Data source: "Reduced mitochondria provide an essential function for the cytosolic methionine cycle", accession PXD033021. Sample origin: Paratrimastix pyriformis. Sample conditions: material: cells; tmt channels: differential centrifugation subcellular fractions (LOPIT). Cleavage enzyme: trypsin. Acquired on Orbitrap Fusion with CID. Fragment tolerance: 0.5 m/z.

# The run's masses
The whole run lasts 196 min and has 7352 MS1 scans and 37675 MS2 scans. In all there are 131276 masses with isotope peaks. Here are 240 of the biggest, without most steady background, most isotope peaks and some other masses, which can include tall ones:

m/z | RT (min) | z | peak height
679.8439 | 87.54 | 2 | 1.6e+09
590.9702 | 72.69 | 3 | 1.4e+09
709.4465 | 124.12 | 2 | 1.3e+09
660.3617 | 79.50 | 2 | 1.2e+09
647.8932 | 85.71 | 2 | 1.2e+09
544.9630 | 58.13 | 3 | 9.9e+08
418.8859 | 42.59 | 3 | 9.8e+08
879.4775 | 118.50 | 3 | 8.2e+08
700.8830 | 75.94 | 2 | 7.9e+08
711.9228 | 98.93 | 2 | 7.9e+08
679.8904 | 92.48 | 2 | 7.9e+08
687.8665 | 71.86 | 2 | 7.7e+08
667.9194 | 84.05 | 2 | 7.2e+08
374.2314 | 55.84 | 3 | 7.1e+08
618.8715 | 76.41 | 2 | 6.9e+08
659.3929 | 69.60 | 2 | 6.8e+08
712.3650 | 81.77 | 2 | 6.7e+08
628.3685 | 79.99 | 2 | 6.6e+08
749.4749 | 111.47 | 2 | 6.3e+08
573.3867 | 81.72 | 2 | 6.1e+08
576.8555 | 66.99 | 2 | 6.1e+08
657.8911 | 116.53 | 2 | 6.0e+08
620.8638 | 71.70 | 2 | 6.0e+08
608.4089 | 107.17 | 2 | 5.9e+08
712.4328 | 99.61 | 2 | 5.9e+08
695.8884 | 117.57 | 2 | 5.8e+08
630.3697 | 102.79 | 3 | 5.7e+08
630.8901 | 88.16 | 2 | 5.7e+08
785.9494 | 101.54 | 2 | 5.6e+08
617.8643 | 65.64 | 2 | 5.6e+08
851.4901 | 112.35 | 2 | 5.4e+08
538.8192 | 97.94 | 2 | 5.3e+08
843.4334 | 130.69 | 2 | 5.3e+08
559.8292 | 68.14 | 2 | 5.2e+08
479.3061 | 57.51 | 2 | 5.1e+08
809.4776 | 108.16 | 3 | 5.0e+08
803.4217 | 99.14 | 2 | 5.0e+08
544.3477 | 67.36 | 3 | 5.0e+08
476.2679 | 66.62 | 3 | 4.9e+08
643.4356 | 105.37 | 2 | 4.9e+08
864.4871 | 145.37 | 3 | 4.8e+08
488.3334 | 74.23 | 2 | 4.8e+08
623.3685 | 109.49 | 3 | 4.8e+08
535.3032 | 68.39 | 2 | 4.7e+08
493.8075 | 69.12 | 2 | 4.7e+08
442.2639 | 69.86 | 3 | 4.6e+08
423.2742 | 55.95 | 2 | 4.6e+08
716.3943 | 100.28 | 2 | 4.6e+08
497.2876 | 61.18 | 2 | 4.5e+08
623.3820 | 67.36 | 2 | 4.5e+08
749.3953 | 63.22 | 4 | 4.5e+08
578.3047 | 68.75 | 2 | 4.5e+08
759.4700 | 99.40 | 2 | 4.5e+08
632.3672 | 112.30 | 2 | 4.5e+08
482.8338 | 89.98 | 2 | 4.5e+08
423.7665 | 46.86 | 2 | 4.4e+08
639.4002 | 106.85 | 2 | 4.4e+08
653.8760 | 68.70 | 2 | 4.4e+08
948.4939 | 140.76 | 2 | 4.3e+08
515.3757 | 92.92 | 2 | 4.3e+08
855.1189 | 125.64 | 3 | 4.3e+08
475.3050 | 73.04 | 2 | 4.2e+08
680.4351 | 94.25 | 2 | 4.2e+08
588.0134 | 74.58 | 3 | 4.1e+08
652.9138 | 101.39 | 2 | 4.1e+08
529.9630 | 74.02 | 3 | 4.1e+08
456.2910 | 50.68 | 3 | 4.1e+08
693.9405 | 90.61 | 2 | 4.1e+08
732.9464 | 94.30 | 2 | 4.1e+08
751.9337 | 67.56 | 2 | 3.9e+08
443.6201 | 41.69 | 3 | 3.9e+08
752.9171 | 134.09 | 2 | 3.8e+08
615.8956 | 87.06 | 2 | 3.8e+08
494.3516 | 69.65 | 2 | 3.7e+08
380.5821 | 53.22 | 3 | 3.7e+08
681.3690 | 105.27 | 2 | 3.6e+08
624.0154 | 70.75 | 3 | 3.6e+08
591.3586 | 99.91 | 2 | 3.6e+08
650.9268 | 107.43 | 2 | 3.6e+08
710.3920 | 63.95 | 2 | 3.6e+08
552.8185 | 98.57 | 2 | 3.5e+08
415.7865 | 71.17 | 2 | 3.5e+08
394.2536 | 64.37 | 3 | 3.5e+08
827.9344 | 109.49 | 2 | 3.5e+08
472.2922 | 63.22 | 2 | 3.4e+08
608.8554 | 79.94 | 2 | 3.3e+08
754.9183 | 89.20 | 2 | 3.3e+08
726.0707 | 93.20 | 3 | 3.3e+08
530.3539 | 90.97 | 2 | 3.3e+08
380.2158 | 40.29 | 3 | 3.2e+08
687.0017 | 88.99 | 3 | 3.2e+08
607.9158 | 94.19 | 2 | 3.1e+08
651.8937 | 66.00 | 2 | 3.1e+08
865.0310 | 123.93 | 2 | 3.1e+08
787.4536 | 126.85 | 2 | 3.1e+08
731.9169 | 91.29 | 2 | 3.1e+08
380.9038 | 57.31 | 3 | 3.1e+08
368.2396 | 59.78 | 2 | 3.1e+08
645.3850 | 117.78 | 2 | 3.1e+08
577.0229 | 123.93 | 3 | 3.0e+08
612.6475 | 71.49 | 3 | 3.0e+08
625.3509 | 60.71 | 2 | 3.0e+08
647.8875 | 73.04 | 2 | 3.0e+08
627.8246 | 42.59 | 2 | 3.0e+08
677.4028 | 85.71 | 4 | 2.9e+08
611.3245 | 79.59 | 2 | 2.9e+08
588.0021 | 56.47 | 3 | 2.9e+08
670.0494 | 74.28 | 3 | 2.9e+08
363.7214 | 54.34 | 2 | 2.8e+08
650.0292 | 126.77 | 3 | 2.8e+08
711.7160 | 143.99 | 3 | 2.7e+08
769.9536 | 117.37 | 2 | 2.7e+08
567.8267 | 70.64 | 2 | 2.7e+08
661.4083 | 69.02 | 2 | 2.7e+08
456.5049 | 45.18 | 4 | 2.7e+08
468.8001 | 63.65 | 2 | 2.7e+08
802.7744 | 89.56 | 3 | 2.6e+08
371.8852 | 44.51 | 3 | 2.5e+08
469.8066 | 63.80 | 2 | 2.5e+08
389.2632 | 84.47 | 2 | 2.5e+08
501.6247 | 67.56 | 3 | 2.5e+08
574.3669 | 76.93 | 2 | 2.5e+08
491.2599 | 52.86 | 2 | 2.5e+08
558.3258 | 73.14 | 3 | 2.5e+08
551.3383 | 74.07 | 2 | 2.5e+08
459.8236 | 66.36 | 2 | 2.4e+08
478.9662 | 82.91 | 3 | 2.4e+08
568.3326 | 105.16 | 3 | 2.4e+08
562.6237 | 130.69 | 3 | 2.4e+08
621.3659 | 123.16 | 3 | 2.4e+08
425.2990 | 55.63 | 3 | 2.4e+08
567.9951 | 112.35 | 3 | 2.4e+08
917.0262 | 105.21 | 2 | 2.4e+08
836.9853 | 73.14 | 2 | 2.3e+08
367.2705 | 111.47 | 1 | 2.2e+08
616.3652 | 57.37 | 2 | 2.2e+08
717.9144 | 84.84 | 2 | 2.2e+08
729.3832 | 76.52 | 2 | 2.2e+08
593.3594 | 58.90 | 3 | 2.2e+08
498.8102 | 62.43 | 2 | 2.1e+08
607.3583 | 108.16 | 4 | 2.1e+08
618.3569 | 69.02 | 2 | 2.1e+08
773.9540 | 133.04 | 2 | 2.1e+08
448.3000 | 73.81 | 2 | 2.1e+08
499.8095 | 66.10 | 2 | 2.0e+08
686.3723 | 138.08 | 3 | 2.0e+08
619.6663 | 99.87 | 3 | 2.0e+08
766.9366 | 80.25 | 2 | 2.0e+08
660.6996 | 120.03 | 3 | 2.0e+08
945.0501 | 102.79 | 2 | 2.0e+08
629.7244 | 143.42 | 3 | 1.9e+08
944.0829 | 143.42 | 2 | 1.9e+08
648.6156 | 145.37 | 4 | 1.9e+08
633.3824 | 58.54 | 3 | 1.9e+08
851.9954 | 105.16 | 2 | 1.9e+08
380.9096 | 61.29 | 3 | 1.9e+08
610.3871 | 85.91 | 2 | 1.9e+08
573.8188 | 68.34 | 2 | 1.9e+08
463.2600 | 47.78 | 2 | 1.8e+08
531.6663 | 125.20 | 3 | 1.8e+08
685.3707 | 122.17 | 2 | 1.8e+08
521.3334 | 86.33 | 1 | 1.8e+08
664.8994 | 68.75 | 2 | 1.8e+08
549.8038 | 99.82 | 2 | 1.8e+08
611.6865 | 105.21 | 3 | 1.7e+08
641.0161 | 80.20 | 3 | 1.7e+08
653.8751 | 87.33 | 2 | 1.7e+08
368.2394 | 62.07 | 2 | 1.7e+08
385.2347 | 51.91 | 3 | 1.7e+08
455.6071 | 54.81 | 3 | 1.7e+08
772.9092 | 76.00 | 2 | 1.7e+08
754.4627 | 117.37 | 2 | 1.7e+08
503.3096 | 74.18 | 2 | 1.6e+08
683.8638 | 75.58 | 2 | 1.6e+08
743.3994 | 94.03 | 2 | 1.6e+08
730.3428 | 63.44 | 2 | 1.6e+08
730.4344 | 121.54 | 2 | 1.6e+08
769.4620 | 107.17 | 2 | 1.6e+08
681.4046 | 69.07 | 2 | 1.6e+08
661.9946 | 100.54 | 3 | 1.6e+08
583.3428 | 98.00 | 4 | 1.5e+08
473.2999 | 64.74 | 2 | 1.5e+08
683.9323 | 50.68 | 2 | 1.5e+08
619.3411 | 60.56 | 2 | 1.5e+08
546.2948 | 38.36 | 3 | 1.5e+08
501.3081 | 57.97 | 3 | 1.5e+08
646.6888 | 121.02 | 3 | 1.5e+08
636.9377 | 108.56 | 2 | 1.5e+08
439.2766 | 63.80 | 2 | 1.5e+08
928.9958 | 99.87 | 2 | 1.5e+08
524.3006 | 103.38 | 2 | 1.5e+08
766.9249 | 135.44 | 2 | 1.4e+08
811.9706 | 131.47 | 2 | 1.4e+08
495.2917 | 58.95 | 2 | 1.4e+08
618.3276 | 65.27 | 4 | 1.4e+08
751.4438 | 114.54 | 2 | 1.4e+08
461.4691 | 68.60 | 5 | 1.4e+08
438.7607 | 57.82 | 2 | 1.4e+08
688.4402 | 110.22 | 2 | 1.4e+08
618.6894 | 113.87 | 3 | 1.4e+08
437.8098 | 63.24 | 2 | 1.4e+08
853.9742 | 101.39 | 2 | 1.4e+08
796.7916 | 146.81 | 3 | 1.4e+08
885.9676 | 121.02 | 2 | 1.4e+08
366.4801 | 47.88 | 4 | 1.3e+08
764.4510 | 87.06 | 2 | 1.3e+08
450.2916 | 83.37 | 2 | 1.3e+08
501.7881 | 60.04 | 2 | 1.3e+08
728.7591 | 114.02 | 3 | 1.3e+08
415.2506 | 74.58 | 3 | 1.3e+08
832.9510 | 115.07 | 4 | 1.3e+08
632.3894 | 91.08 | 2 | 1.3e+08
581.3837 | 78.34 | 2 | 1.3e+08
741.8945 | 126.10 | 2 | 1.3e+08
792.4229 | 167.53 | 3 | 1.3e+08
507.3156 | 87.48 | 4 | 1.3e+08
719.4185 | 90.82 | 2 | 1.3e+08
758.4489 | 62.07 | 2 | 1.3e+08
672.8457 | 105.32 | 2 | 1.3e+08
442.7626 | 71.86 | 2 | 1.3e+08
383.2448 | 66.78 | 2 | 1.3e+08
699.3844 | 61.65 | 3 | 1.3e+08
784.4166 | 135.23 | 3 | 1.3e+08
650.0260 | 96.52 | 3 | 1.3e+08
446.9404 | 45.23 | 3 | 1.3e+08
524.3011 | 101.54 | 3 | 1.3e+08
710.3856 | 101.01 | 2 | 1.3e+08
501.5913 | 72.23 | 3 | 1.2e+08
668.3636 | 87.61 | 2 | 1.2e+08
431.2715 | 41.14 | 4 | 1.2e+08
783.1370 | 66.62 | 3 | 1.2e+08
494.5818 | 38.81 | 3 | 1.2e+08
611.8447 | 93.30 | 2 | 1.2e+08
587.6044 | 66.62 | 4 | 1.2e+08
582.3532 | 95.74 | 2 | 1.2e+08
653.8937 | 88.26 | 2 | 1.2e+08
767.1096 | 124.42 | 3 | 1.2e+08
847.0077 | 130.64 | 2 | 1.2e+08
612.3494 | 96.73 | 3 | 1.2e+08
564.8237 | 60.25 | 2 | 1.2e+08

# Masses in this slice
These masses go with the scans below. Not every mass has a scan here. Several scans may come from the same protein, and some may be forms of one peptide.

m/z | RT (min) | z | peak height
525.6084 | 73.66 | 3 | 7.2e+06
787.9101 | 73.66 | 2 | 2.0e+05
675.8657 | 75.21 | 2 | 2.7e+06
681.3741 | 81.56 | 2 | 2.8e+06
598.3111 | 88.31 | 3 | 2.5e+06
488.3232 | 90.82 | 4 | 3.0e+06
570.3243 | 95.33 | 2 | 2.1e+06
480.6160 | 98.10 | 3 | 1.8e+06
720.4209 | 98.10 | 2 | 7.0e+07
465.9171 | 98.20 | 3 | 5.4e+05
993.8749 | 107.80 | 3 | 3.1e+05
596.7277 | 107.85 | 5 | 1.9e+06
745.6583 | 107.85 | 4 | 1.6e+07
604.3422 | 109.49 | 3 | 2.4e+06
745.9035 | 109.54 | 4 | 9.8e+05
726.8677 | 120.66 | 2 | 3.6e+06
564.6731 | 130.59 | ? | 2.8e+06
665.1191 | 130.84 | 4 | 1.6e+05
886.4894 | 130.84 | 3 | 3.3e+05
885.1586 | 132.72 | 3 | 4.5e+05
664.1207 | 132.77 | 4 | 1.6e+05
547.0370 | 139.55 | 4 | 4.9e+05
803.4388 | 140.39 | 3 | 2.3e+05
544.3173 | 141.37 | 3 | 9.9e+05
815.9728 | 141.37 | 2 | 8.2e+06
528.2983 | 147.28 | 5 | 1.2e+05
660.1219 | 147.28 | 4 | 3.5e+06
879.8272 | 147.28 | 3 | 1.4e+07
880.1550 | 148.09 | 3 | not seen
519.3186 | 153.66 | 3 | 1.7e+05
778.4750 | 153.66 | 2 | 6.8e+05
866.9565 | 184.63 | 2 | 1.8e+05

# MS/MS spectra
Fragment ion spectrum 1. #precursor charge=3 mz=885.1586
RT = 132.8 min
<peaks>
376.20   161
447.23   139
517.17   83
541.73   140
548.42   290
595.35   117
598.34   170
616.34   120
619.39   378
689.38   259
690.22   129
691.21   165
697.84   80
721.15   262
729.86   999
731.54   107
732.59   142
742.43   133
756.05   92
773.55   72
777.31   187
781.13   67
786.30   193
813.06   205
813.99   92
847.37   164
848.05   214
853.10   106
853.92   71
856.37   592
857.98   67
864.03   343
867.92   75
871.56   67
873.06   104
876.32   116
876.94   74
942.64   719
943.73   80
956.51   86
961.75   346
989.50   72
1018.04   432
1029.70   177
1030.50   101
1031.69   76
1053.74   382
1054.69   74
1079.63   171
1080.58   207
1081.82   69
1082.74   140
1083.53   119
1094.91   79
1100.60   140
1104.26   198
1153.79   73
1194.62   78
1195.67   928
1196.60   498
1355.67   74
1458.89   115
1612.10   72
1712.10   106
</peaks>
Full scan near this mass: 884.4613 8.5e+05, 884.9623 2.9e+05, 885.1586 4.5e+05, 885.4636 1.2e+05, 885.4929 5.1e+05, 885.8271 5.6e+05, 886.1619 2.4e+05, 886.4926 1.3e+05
ID: (+229.16)-LHDFPGWLPNM(+15.99)ASPLLATAK(+229.16) - confident, 99%
Annotated peaks: 376.20 y1, 447.23 y2, 548.42 y3, 619.39 y4, 732.59 y5, 942.64 y7, 1029.70 y8, 1100.60 y9, 1458.89 y12, 729.86 y12(2+), 786.30 y13(2+), 956.51 y16(2+), 595.35 b3, 742.43 b4, 541.73 b7(2+), 1195.67 b8, 598.34 b8(2+), 813.06 b12(2+), 856.37 b13(2+), 961.75 b15(2+), 1018.04 b16(2+), 1053.74 b17(2+), 1104.26 b18(2+), 1082.74 y9-H2O, 721.15 y12-H2O(2+), 847.37 b13-H2O(2+), 943.73 y7 iso1, 1030.50 y8 iso1, 1196.60 b8 iso1

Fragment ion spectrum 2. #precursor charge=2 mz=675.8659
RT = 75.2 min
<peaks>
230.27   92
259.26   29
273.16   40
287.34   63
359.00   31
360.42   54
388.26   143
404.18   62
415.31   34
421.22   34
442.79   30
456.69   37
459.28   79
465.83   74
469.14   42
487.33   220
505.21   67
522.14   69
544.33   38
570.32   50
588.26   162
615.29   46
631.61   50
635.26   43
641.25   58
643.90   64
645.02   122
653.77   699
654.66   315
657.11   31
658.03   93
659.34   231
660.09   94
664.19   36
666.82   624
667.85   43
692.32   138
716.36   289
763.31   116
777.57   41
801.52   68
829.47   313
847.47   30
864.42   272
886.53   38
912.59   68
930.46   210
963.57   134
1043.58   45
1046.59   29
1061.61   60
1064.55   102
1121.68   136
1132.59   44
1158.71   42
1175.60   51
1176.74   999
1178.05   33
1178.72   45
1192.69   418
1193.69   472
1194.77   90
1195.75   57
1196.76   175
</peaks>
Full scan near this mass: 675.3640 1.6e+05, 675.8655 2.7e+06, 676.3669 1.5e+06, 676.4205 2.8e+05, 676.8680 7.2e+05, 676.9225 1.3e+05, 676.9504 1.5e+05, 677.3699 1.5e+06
ID: (+229.16)-GTVTAGLTMDR - confident, 99%
Annotated peaks: 421.22 y3, 522.14 y4, 635.26 y5, 692.32 y6, 763.31 y7, 864.42 y8, 963.57 y9, 1064.55 y10, 388.26 b2, 487.33 b3, 588.26 b4, 659.34 b5, 716.36 b6, 829.47 b7, 930.46 b8, 1061.61 b9, 1176.74 b10, 273.16 y2-NH3, 404.18 y3-NH3, 505.21 y4-NH3, 847.47 y8-NH3, 1046.59 y10-H2O, 570.32 b4-H2O, 912.59 b8-H2O, 1043.58 b9-H2O, 1158.71 b10-H2O, 259.26 a1, 459.28 a3, 801.52 a7, 666.82 parent-H2O(2+)

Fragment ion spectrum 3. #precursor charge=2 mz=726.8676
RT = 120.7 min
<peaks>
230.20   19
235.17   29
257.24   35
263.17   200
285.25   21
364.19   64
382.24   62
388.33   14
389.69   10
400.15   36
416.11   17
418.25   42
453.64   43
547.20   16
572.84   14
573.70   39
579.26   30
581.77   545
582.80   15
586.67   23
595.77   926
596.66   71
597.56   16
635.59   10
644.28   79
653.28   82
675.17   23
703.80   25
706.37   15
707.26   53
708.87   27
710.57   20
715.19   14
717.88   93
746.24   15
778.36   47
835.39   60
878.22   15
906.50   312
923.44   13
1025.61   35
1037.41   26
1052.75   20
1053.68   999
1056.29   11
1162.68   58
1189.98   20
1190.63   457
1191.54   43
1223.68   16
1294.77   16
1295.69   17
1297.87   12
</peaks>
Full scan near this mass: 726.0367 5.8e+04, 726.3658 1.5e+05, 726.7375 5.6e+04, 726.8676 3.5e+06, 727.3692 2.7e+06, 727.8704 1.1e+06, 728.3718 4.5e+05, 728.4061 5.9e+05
ID: (+229.16)-WYQAGAFHPF - confident, 99%
Annotated peaks: 263.17 y2, 400.15 y3, 547.20 y4, 675.17 y6, 1037.41 y9, 579.26 b2, 707.26 b3, 778.36 b4, 835.39 b5, 906.50 b6, 1053.68 b7, 1190.63 b8, 595.77 b8(2+), 644.28 b9(2+), 382.24 y3-H2O, 1025.61 a7, 1162.68 a8, 717.88 parent-H2O(2+), 1191.54 b8 iso1

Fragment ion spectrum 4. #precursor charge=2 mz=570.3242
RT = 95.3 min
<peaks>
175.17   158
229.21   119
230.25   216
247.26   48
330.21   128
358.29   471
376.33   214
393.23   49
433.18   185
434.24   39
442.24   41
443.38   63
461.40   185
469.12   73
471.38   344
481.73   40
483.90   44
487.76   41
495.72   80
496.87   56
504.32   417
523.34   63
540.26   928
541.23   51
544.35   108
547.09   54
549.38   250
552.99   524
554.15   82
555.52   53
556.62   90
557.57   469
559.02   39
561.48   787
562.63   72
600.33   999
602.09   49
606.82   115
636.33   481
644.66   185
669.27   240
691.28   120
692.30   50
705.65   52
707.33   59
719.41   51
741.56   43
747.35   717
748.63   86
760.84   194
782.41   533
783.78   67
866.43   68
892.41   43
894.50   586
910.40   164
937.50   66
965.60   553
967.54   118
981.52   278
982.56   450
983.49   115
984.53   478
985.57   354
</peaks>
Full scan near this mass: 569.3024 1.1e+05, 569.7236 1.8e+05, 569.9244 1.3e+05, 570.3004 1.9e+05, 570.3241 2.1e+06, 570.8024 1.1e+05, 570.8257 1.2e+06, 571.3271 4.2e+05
ID: (+229.16)-QIEFFAR - confident, 99%
Annotated peaks: 175.17 y1, 393.23 y3, 540.26 y4, 669.27 y5, 782.41 y6, 358.29 b1, 471.38 b2, 600.33 b3, 747.35 b4, 894.50 b5, 965.60 b6, 229.21 y2-NH3, 376.33 y3-NH3, 523.34 y4-NH3, 330.21 a1, 443.38 a2, 719.41 a4, 866.43 a5, 937.50 a6, 561.48 parent-H2O(2+), 541.23 y4 iso1

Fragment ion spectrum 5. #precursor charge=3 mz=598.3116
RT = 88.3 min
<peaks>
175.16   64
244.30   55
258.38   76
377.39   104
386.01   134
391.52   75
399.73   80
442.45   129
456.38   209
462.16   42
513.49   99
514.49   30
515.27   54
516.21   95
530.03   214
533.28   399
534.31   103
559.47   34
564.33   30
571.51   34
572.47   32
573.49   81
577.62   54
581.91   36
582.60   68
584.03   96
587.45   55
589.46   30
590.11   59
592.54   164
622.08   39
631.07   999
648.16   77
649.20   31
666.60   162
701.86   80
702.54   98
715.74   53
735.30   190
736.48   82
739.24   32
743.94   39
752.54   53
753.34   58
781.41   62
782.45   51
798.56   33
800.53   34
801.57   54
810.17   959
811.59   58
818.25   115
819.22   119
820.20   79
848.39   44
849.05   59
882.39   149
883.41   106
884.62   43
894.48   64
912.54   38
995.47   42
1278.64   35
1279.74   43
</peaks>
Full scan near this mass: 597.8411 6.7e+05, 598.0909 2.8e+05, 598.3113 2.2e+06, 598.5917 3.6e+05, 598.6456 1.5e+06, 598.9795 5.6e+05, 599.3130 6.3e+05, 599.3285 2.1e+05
ID: (+229.16)-REPWLFSDAATDR - confident, 99%
Annotated peaks: 175.16 y1, 462.16 y4, 533.28 y5, 648.16 y6, 735.30 y7, 882.39 y8, 995.47 y9, 1278.64 y11, 386.01 b1, 798.56 b4, 399.73 b4(2+), 456.38 b5(2+), 530.03 b6(2+), 573.49 b7(2+), 631.07 b8(2+), 666.60 b9(2+), 701.86 b10(2+), 752.54 b11(2+), 810.17 b12(2+), 516.21 y5-NH3, 781.41 b4-NH3, 894.48 b5-NH3, 592.54 parent-H2O(3+), 534.31 y5 iso1, 649.20 y6 iso1, 736.48 y7 iso1, 883.41 y8 iso1

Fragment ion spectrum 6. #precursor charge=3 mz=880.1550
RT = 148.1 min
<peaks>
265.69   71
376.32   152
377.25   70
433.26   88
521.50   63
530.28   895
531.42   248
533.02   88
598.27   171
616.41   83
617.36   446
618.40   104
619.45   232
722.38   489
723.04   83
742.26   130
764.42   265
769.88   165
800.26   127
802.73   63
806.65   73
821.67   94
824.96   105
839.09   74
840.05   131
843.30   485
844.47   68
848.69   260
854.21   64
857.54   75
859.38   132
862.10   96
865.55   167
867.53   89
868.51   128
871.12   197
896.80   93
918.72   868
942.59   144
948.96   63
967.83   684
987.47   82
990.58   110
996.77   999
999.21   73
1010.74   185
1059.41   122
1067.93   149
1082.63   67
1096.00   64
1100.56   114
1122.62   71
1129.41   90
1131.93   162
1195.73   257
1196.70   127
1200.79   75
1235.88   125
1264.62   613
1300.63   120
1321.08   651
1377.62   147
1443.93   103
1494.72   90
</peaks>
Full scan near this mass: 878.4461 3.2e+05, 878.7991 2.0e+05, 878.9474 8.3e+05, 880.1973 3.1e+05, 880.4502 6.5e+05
Compared with scan 1, the neutral mass is about 15.01 Da lighter. The peaks in common include that scan's b4, b8, b8(2+), y1, y4, y7 and y9. Moved by the same mass, divided by the ion's charge: scan 1's b16(2+) to 1010.74, y12 to 1443.93, y12(2+) to 722.38, y16(2+) to 948.96.
ID: (+229.16)-LHDFPGWLPN(+0.98)MASPLLATAK(+229.16) - probable, 95%
Annotated peaks: 376.32 y1, 619.45 y4, 942.59 y7, 1100.56 y9, 616.41 y10(2+), 1443.93 y12, 722.38 y12(2+), 948.96 y16(2+), 742.26 b4, 1082.63 b7, 1195.73 b8, 598.27 b8(2+), 769.88 b11(2+), 1010.74 b16(2+), 840.05 b13-H2O(2+), 868.51 a6, 1196.70 b8 iso1

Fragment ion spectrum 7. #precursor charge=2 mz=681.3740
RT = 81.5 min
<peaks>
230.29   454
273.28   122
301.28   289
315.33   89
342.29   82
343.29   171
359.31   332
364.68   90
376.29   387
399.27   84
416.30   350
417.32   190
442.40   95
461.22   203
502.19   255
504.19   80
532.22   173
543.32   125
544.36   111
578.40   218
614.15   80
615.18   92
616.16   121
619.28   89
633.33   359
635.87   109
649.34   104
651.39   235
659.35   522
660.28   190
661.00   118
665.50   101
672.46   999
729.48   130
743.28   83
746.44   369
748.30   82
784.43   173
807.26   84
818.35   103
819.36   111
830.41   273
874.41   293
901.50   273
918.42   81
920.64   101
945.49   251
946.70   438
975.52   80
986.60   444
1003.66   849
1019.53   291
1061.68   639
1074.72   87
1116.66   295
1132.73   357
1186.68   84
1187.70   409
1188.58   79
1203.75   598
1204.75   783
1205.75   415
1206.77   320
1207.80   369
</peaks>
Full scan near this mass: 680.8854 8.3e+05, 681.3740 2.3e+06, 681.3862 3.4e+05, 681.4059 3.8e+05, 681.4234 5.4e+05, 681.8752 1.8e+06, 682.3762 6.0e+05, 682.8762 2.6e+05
ID: (+229.16)-AC(+57.02)ATLQELAR - confident, 99%
Annotated peaks: 359.31 y3, 729.48 y6, 830.41 y7, 901.50 y8, 1061.68 y9, 301.28 b1, 461.22 b2, 532.22 b3, 633.33 b4, 746.44 b5, 874.41 b6, 1003.66 b7, 1116.66 b8, 1187.70 b9, 342.29 y3-NH3, 273.28 a1, 504.19 a3, 672.46 parent-H2O(2+), 1188.58 b9 iso1

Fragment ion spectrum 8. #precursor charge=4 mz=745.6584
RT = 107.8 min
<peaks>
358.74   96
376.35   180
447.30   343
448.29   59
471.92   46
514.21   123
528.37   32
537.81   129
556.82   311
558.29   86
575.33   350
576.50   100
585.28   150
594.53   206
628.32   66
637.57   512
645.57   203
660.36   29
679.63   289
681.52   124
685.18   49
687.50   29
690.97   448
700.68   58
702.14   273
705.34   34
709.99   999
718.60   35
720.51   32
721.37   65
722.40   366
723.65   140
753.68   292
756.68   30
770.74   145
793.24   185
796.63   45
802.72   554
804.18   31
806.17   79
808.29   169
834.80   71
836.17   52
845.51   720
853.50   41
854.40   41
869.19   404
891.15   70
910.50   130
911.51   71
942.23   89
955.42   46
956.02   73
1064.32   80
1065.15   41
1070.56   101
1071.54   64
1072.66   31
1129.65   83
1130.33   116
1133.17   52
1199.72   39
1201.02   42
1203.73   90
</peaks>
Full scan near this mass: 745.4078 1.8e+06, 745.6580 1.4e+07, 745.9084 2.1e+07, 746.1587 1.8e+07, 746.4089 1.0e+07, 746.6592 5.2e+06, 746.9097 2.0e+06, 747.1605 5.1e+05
ID: (+229.16)-K(+229.16)EPEIYAIHAGLEC(+57.02)GMFQAK(+229.16) - confident, 99%
Annotated peaks: 376.35 y1, 447.30 y2, 575.33 y3, 722.40 y4, 853.50 y5, 910.50 y6, 1070.56 y7, 358.74 b2(2+), 471.92 b4(2+), 528.37 b5(2+), 645.57 b7(2+), 702.14 b8(2+), 770.74 b9(2+), 806.17 b10(2+), 537.81 b10(3+), 556.82 b11(3+), 891.15 b12(2+), 594.53 b12(3+), 637.57 b13(3+), 690.97 b14(3+), 709.99 b15(3+), 1129.65 b16(2+), 753.68 b16(3+), 802.72 b17(3+), 869.19 b19(3+), 558.29 y3-NH3 or y13-H2O(3+), 845.51 b18(3+) or y13(2+), 448.29 y2 iso1, 576.50 y3 iso1, 911.51 y6 iso1, 1071.54 y7 iso1

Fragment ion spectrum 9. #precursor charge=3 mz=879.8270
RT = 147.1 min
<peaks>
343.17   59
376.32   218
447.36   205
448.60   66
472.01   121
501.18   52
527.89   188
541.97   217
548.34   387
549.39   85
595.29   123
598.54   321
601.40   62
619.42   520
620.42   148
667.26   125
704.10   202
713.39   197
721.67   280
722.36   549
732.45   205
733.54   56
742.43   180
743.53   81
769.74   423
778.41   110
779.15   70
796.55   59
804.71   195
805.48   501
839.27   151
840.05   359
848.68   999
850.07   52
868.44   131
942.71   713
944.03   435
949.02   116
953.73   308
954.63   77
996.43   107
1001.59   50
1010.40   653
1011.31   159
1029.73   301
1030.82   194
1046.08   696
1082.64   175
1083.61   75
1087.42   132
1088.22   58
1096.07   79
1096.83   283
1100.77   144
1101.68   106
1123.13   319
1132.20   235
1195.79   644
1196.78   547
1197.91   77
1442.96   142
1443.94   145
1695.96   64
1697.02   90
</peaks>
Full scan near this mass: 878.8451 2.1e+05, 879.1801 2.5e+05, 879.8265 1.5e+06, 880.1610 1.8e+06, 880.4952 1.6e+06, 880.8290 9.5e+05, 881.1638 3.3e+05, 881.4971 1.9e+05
Against scan 6, the neutral mass is about 0.98 Da lighter. Recurring here: that scan's b11(2+), b16(2+), y1, y4, y7, y9, y12(2+) and y16(2+).
ID: (+229.16)-LHDFPGWLPNMASPLLATAK(+229.16) - confident, 99%
Annotated peaks: 376.32 y1, 447.36 y2, 548.34 y3, 619.42 y4, 732.45 y5, 942.71 y7, 472.01 y7(2+), 1029.73 y8, 1100.77 y9, 1442.96 y12, 722.36 y12(2+), 778.41 y13(2+), 949.02 y16(2+), 343.17 b1, 595.29 b3, 742.43 b4, 1082.64 b7, 541.97 b7(2+), 1195.79 b8, 598.54 b8(2+), 704.10 b10(2+), 769.74 b11(2+), 1695.96 b13, 848.68 b13(2+), 953.73 b15(2+), 1010.40 b16(2+), 1096.07 b18(2+), 601.40 y4-H2O, 868.44 a6, 549.39 y3 iso1, 620.42 y4 iso1, 733.54 y5 iso1, 743.53 b4 iso1, 1030.82 y8 iso1, 1083.61 b7 iso1, 1101.68 y9 iso1, 1196.78 b8 iso1, 1443.94 y12 iso1

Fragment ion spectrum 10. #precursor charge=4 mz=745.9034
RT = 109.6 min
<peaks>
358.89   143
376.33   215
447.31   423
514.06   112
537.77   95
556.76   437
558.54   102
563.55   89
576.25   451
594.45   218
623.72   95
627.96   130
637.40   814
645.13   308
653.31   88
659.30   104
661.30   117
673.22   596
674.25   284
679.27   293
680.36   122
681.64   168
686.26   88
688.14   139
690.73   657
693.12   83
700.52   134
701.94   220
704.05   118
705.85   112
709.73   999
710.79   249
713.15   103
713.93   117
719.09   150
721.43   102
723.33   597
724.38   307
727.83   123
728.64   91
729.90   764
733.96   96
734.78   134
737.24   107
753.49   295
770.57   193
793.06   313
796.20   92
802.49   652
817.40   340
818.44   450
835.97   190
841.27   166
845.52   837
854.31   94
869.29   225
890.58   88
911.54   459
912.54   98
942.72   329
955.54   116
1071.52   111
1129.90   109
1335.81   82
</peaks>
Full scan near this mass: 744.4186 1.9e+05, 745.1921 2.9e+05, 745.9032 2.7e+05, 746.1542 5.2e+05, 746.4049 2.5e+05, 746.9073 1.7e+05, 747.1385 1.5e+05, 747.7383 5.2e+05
Compared with scan 8, this peptide measures about 0.98 Da heavier. Shared peaks include scan 8's b13(3+), b14(3+), b15(3+), b16(2+), b17(3+), b19(3+), y1 and y2.
ID: (+229.16)-K(+229.16)EPEIYAIHAGLEC(+57.02)GMFQ(+0.98)AK(+229.16) - confident, 99%
Annotated peaks: 376.33 y1, 447.31 y2, 576.25 y3, 723.33 y4, 854.31 y5, 911.54 y6, 1071.52 y7, 686.26 y10(2+), 721.43 y11(2+), 358.89 b2(2+), 942.72 b4, 701.94 b8(2+), 770.57 b9(2+), 556.76 b11(3+), 955.54 b13(2+), 637.40 b13(3+), 690.73 b14(3+), 709.73 b15(3+), 1129.90 b16(2+), 802.49 b17(3+), 845.52 b18(3+), 869.29 b19(3+), 724.38 y4 iso1, 912.54 y6 iso1

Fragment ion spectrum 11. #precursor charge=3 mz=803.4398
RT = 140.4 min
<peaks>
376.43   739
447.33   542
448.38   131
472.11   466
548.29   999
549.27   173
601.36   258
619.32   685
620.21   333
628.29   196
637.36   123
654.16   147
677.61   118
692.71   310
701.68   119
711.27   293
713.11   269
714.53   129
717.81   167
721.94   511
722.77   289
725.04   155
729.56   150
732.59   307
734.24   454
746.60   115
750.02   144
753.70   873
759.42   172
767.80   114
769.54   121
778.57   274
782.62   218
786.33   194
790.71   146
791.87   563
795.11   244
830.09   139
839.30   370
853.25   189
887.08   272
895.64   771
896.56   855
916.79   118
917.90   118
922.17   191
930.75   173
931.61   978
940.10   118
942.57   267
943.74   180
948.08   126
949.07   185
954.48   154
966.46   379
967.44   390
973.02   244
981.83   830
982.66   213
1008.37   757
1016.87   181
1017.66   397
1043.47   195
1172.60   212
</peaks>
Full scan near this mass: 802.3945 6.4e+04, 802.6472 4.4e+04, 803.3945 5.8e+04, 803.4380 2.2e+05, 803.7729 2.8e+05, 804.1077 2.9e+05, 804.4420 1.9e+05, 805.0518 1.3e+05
Compared with scan 9, the neutral mass is about 229.16 Da lighter. Shared peaks include scan 9's y2, y3, y4, y5, y7, y7(2+), y12(2+) and y13(2+). Moved by the same mass, divided by the ion's charge: that scan's b7 to 853.25, b8 to 966.46, b13(2+) to 734.24, b15(2+) to 839.30, b16(2+) to 895.64.
ID: LHDFPGWLPNMASPLLATAK(+229.16) - confident, 99%
Annotated peaks: 376.43 y1, 447.33 y2, 548.29 y3, 619.32 y4, 732.59 y5, 942.57 y7, 472.11 y7(2+), 721.94 y12(2+), 778.57 y13(2+), 853.25 b7, 966.46 b8, 734.24 b13(2+), 782.62 b14(2+), 839.30 b15(2+), 895.64 b16(2+), 981.83 b18(2+), 1016.87 b19(2+), 601.36 y4-H2O, 714.53 y5-H2O, 725.04 b13-H2O(2+), 830.09 b15-H2O(2+), 922.17 b17-H2O(2+), 448.38 y2 iso1, 549.27 y3 iso1, 620.21 y4 iso1, 943.74 y7 iso1

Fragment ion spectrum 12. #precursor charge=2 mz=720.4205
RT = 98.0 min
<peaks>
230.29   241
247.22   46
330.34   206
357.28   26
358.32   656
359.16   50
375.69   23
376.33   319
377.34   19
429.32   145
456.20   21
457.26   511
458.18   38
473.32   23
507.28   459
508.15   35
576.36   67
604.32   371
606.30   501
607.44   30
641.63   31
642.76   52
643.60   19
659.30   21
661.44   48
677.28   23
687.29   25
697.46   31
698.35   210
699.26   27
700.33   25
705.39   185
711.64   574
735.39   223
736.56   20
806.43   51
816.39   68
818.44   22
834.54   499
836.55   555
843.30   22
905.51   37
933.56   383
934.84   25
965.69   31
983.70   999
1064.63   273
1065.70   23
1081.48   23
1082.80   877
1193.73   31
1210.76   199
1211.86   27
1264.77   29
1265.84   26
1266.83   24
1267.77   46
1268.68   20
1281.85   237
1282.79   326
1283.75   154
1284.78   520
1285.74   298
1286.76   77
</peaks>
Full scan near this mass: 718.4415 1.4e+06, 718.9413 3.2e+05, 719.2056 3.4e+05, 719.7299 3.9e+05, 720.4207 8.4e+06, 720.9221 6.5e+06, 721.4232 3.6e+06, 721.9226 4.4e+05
ID: (+229.16)-QVFTEVMK(+229.16) - confident, 99%
Annotated peaks: 376.33 y1, 507.28 y2, 606.30 y3, 735.39 y4, 836.55 y5, 983.70 y6, 1082.80 y7, 358.32 b1, 457.26 b2, 604.32 b3, 705.39 b4, 834.54 b5, 933.56 b6, 1064.63 b7, 818.44 y5-H2O, 965.69 y6-H2O, 816.39 b5-H2O, 330.34 a1, 429.32 a2, 576.36 a3, 711.64 parent-H2O(2+), 359.16 b1 iso1, 377.34 y1 iso1, 458.18 b2 iso1, 508.15 y2 iso1, 607.44 y3 iso1, 736.56 y4 iso1

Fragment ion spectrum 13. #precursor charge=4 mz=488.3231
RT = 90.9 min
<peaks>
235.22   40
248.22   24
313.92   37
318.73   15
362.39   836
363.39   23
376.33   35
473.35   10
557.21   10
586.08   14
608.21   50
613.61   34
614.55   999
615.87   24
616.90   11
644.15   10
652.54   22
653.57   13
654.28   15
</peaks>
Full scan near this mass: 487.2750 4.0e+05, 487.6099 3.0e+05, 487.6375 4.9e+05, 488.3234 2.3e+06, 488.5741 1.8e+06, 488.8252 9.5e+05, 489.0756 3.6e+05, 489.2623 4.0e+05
ID: (+229.16)-K(+229.16)LVTIVDPHIK(+229.16) - probable, 90%
Annotated peaks: 376.33 y1, 313.92 y3(2+), 362.39 y4(2+), 614.55 b7(2+)

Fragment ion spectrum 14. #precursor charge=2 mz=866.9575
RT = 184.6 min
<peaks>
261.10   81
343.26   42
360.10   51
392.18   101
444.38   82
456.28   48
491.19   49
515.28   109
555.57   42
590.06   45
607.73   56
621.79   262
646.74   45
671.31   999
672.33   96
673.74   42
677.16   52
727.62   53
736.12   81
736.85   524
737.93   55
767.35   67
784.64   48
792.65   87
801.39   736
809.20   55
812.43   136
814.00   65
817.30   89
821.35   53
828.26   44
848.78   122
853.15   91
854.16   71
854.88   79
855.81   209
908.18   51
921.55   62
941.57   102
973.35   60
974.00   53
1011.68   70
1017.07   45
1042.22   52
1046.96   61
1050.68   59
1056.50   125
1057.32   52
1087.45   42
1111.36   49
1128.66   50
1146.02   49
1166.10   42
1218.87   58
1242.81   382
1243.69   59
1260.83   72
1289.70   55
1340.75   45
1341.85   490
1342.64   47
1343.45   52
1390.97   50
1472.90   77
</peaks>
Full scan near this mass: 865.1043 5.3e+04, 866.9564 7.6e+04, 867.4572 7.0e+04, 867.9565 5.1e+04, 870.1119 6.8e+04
ID: (+229.16)-LTAPTVEDWVMEL - confident, 99%
Annotated peaks: 261.10 y2, 392.18 y3, 491.19 y4, 677.16 y5, 792.65 y6, 921.55 y7, 1289.70 y11, 343.26 b1, 444.38 b2, 515.28 b3, 812.43 b6, 941.57 b7, 1056.50 b8, 1242.81 b9, 1341.85 b10, 1472.90 b11, 1057.32 b8 iso1, 1243.69 b9 iso1

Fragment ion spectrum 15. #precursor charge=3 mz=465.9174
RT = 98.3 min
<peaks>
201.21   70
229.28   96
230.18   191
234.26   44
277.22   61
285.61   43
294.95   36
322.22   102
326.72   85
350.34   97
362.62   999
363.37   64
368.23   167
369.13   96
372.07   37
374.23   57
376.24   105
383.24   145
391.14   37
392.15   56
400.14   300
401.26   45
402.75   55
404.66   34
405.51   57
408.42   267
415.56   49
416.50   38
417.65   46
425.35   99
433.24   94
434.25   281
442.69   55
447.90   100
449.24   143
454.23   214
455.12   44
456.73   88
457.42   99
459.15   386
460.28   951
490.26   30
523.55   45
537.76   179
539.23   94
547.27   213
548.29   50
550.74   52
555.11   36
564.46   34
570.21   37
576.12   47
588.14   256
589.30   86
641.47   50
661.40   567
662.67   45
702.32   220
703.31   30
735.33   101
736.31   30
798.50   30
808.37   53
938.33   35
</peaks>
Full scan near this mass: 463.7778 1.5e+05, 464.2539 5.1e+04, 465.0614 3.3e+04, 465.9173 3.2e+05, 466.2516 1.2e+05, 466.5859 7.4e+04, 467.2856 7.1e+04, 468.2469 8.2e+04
ID: (+229.16)-GLFNFEHFR - confident, 99%
Annotated peaks: 459.15 y3, 230.18 y3(2+), 588.14 y4, 735.33 y5, 368.23 y5(2+), 425.35 y6(2+), 400.14 b2, 547.27 b3, 661.40 b4, 808.37 b5, 404.66 b5(2+), 537.76 b7(2+), 322.22 y2 or b4-H2O(2+), 401.26 b2 iso1, 548.29 b3 iso1, 589.30 y4 iso1, 736.31 y5 iso1

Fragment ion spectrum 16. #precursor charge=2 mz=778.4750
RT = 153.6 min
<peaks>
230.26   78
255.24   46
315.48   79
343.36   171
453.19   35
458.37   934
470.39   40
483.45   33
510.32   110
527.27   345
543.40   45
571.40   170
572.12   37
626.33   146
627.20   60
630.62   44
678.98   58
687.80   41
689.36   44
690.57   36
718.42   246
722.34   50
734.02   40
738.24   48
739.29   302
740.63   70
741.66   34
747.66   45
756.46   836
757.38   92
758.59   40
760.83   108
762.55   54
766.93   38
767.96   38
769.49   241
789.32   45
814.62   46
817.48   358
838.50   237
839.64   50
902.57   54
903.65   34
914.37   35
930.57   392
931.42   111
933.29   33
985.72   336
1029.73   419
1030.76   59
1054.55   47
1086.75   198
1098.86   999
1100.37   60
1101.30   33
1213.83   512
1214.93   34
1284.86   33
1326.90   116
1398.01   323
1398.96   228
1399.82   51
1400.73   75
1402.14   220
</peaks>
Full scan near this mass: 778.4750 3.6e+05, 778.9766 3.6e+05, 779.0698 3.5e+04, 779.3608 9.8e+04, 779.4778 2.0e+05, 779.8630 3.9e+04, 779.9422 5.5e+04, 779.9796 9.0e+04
ID: (+229.16)-LDLFVLVGPTPR - confident, 99%
Annotated peaks: 470.39 y4, 527.27 y5, 626.33 y6, 739.29 y7, 838.50 y8, 985.72 y9, 1098.86 y10, 1213.83 y11, 343.36 b1, 458.37 b2, 571.40 b3, 718.42 b4, 817.48 b5, 930.57 b6, 1029.73 b7, 1086.75 b8, 1284.86 b10, 255.24 y2-NH3, 453.19 y4-NH3, 510.32 y5-NH3, 315.48 a1, 543.40 a3, 902.57 a6, 769.49 parent-H2O(2+), 627.20 y6 iso1, 839.64 y8 iso1, 931.42 b6 iso1, 1030.76 b7 iso1, 1214.93 y11 iso1

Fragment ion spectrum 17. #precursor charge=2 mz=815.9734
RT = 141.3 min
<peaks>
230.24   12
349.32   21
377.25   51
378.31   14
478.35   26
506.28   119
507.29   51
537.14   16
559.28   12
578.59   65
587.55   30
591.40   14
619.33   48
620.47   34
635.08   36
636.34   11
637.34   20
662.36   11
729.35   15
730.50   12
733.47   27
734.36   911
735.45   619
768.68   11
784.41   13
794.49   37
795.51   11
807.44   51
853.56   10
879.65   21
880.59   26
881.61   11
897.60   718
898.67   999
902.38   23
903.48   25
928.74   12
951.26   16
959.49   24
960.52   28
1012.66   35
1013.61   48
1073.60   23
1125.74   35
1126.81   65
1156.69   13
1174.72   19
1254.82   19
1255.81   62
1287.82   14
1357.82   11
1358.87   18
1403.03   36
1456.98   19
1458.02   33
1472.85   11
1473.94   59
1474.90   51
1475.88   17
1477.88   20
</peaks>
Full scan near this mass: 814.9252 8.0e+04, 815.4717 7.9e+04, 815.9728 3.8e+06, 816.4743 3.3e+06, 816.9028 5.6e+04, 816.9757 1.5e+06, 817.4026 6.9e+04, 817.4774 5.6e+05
ID: (+229.16)-FELDPAGLTLAVR - confident, 99%
Annotated peaks: 897.60 y9, 1012.66 y10, 1125.74 y11, 377.25 b1, 506.28 b2, 619.33 b3, 734.36 b4, 902.38 b6, 959.49 b7, 879.65 y9-H2O, 880.59 y9-NH3, 349.32 a1, 478.35 a2, 591.40 a3, 378.31 b1 iso1, 507.29 b2 iso1, 881.61 y9-NH3 iso1

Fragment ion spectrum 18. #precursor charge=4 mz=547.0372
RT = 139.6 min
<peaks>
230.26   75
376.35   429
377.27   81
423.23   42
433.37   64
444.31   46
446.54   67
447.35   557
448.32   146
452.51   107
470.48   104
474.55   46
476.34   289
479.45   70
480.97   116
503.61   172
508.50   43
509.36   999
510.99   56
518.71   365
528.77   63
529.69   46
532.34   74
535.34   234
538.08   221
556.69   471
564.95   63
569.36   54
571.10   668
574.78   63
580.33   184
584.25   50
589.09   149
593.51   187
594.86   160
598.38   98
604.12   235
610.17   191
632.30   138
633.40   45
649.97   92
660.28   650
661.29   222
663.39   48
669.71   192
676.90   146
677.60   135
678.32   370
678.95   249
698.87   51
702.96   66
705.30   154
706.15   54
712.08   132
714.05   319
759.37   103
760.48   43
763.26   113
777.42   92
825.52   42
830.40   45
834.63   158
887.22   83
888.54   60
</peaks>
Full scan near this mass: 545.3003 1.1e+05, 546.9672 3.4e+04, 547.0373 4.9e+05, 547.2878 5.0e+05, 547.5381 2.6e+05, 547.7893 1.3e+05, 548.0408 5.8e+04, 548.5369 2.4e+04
ID: (+229.16)-MSPDVAGLVESSINAAK(+229.16) with a calcium ion in place of two protons (+37.947 Da); the site is not settled - probable, 90%
Annotated peaks: 376.35 y1, 447.35 y2, 593.51 y9(2+), 649.97 y10(2+), 678.32 y11(2+), 714.05 y12(2+), 660.28 b4, 759.37 b5, 830.40 b6, 677.60 b11(2+), 777.42 b13(2+), 834.63 b14(2+), 712.08 b12-H2O(2+), 825.52 b14-H2O(2+), 632.30 y4 or a4, 377.27 y1 iso1, 661.29 b4 iso1, 760.48 b5 iso1

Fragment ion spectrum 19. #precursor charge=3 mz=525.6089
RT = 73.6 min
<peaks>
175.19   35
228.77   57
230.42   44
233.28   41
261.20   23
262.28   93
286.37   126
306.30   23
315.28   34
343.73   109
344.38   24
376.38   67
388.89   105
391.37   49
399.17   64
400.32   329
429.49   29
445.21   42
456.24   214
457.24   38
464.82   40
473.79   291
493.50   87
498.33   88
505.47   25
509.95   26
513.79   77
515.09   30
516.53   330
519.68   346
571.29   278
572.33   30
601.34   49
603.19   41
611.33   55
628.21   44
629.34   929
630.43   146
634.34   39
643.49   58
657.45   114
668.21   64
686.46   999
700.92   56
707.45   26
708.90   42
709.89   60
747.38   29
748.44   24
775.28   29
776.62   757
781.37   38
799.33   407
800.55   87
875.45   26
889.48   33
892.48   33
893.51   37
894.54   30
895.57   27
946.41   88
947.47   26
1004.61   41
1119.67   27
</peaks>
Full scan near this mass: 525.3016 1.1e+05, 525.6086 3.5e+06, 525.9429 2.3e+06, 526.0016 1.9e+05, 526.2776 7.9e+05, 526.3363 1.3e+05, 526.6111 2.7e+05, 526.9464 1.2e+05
ID: (+229.16)-AAGSLFLDDGHSR - confident, 99%
Annotated peaks: 175.19 y1, 262.28 y2, 399.17 y3, 456.24 y4, 571.29 y5, 286.37 y5(2+), 686.46 y6, 343.73 y6(2+), 799.33 y7, 400.32 y7(2+), 946.41 y8, 473.79 y8(2+), 516.53 b4, 629.34 b5, 776.62 b6, 388.89 b6(2+), 889.48 b7, 1004.61 b8, 1119.67 b9, 657.45 b11(2+), 700.92 b12(2+), 498.33 b4-H2O, 611.33 b5-H2O, 519.68 parent-H2O(3+), 457.24 y4 iso1, 572.33 y5 iso1, 630.43 b5 iso1, 947.47 y8 iso1

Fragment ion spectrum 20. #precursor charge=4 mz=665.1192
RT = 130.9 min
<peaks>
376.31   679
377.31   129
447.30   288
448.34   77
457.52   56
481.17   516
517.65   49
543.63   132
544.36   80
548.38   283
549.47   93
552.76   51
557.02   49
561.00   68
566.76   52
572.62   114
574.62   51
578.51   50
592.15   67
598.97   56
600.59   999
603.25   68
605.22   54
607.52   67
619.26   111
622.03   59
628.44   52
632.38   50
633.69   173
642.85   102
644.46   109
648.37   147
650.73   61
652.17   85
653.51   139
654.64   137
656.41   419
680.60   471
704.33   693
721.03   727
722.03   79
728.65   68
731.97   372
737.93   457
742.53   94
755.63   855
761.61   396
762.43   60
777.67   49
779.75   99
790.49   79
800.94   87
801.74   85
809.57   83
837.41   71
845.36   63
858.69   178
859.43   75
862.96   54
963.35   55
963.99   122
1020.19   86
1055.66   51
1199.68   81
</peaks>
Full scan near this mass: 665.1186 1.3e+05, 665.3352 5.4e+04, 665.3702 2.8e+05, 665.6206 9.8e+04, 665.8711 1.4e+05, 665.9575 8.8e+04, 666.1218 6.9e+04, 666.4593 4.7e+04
Compared with scan 1, this peptide measures about 3.99 Da heavier. Shared peaks include scan 1's b4, y1, y2, y3 and y4. Shifted by that mass, divided by the ion's charge: that scan's b8 to 1199.68, b8(2+) to 600.59, b13(2+) to 858.69, b15(2+) to 963.99, b16(2+) to 1020.19.
ID: (+229.16)-LHDFPGW(+3.99)LPNM(+15.99)ASPLLATAK(+229.16) - probable, 85%
Annotated peaks: 376.31 y1, 447.30 y2, 548.38 y3, 619.26 y4, 742.53 b4, 1199.68 b8, 600.59 b8(2+), 779.75 b11(2+), 858.69 b13(2+), 963.99 b15(2+), 1020.19 b16(2+), 1055.66 b17(2+), 377.31 y1 iso1, 448.34 y2 iso1, 549.47 y3 iso1

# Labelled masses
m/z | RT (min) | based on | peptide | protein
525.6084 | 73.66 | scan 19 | (+229.16)-AAGSLFLDDGHSR | Neutral alpha-glucosidase AB (A0ABQ8UL30)
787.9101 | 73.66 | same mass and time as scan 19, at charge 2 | (+229.16)-AAGSLFLDDGHSR | Neutral alpha-glucosidase AB (A0ABQ8UL30)
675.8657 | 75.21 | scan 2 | (+229.16)-GTVTAGLTMDR | Neutral alpha-glucosidase AB (A0ABQ8UL30)
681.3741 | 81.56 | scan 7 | (+229.16)-AC(+57.02)ATLQELAR | C-CAP/cofactor C-like domain-containing protein (A0ABQ8UW38)
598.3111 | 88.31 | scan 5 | (+229.16)-REPWLFSDAATDR | Neutral alpha-glucosidase AB (A0ABQ8UL30)
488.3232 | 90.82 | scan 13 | (+229.16)-K(+229.16)LVTIVDPHIK(+229.16) | Neutral alpha-glucosidase AB (A0ABQ8UL30)
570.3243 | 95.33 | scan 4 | (+229.16)-QIEFFAR | Aminoacyl-histidine dipeptidase (A0ABQ8UIW2)
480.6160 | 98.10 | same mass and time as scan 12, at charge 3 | (+229.16)-QVFTEVMK(+229.16) | Aminoacyl-histidine dipeptidase (A0ABQ8UIW2)
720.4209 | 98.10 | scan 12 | (+229.16)-QVFTEVMK(+229.16) | Aminoacyl-histidine dipeptidase (A0ABQ8UIW2)
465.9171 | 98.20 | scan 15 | (+229.16)-GLFNFEHFR | Neutral alpha-glucosidase AB (A0ABQ8UL30)
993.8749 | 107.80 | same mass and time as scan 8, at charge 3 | (+229.16)-K(+229.16)EPEIYAIHAGLEC(+57.02)GMFQAK(+229.16) | Aminoacyl-histidine dipeptidase (A0ABQ8UIW2)
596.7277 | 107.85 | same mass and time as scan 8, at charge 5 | (+229.16)-K(+229.16)EPEIYAIHAGLEC(+57.02)GMFQAK(+229.16) | Aminoacyl-histidine dipeptidase (A0ABQ8UIW2)
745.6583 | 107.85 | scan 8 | (+229.16)-K(+229.16)EPEIYAIHAGLEC(+57.02)GMFQAK(+229.16) | Aminoacyl-histidine dipeptidase (A0ABQ8UIW2)
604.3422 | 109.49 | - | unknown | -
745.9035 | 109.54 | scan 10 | (+229.16)-K(+229.16)EPEIYAIHAGLEC(+57.02)GMFQ(+0.98)AK(+229.16) | Aminoacyl-histidine dipeptidase (A0ABQ8UIW2)
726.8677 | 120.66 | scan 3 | (+229.16)-WYQAGAFHPF | Neutral alpha-glucosidase AB (A0ABQ8UL30)
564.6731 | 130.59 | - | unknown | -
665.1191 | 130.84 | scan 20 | (+229.16)-LHDFPGW(+3.99)LPNM(+15.99)ASPLLATAK(+229.16) | Aminoacyl-histidine dipeptidase (A0ABQ8UIW2)
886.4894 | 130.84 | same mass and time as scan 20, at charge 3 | (+229.16)-LHDFPGW(+3.99)LPNM(+15.99)ASPLLATAK(+229.16) | Aminoacyl-histidine dipeptidase (A0ABQ8UIW2)
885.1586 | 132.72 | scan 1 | (+229.16)-LHDFPGWLPNM(+15.99)ASPLLATAK(+229.16) | Aminoacyl-histidine dipeptidase (A0ABQ8UIW2)
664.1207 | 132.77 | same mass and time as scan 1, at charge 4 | (+229.16)-LHDFPGWLPNM(+15.99)ASPLLATAK(+229.16) | Aminoacyl-histidine dipeptidase (A0ABQ8UIW2)
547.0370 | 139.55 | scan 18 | (+229.16)-MSPDVAGLVESSINAAK(+229.16) plus a calcium ion in place of two protons (+37.947 Da), site not determined | Aminoacyl-histidine dipeptidase (A0ABQ8UIW2)
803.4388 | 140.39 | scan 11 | LHDFPGWLPNMASPLLATAK(+229.16) | Aminoacyl-histidine dipeptidase (A0ABQ8UIW2)
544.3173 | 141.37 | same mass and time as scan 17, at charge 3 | (+229.16)-FELDPAGLTLAVR | Neutral alpha-glucosidase AB (A0ABQ8UL30)
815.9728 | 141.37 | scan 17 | (+229.16)-FELDPAGLTLAVR | Neutral alpha-glucosidase AB (A0ABQ8UL30)
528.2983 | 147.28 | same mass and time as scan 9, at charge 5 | (+229.16)-LHDFPGWLPNMASPLLATAK(+229.16) | Aminoacyl-histidine dipeptidase (A0ABQ8UIW2)
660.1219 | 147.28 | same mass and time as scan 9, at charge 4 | (+229.16)-LHDFPGWLPNMASPLLATAK(+229.16) | Aminoacyl-histidine dipeptidase (A0ABQ8UIW2)
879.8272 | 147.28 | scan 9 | (+229.16)-LHDFPGWLPNMASPLLATAK(+229.16) | Aminoacyl-histidine dipeptidase (A0ABQ8UIW2)
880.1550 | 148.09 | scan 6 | (+229.16)-LHDFPGWLPN(+0.98)MASPLLATAK(+229.16) | Aminoacyl-histidine dipeptidase (A0ABQ8UIW2)
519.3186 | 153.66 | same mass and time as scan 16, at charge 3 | (+229.16)-LDLFVLVGPTPR | Neutral alpha-glucosidase AB (A0ABQ8UL30)
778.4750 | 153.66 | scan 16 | (+229.16)-LDLFVLVGPTPR | Neutral alpha-glucosidase AB (A0ABQ8UL30)
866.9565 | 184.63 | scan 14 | (+229.16)-LTAPTVEDWVMEL | Neutral alpha-glucosidase AB (A0ABQ8UL30)

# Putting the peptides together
- Scans 1, 4, 6, 8, 9, 10, 11, 12, 18 and 20: 5 peptides of Aminoacyl-histidine dipeptidase (PAPYR_4967, A0ABQ8UIW2). These scans cover residues 343-359, 372-378 and 407-454 of its 497 residues.
- Scans 2, 3, 5, 13, 14, 15, 16, 17 and 19: 9 peptides of Neutral alpha-glucosidase AB (PAPYR_5226, A0ABQ8UL30). These scans cover residues 163-171, 276-287, 376-386, 647-656, 668-680, 771-781, 822-834 and 941-966 of its 968 residues.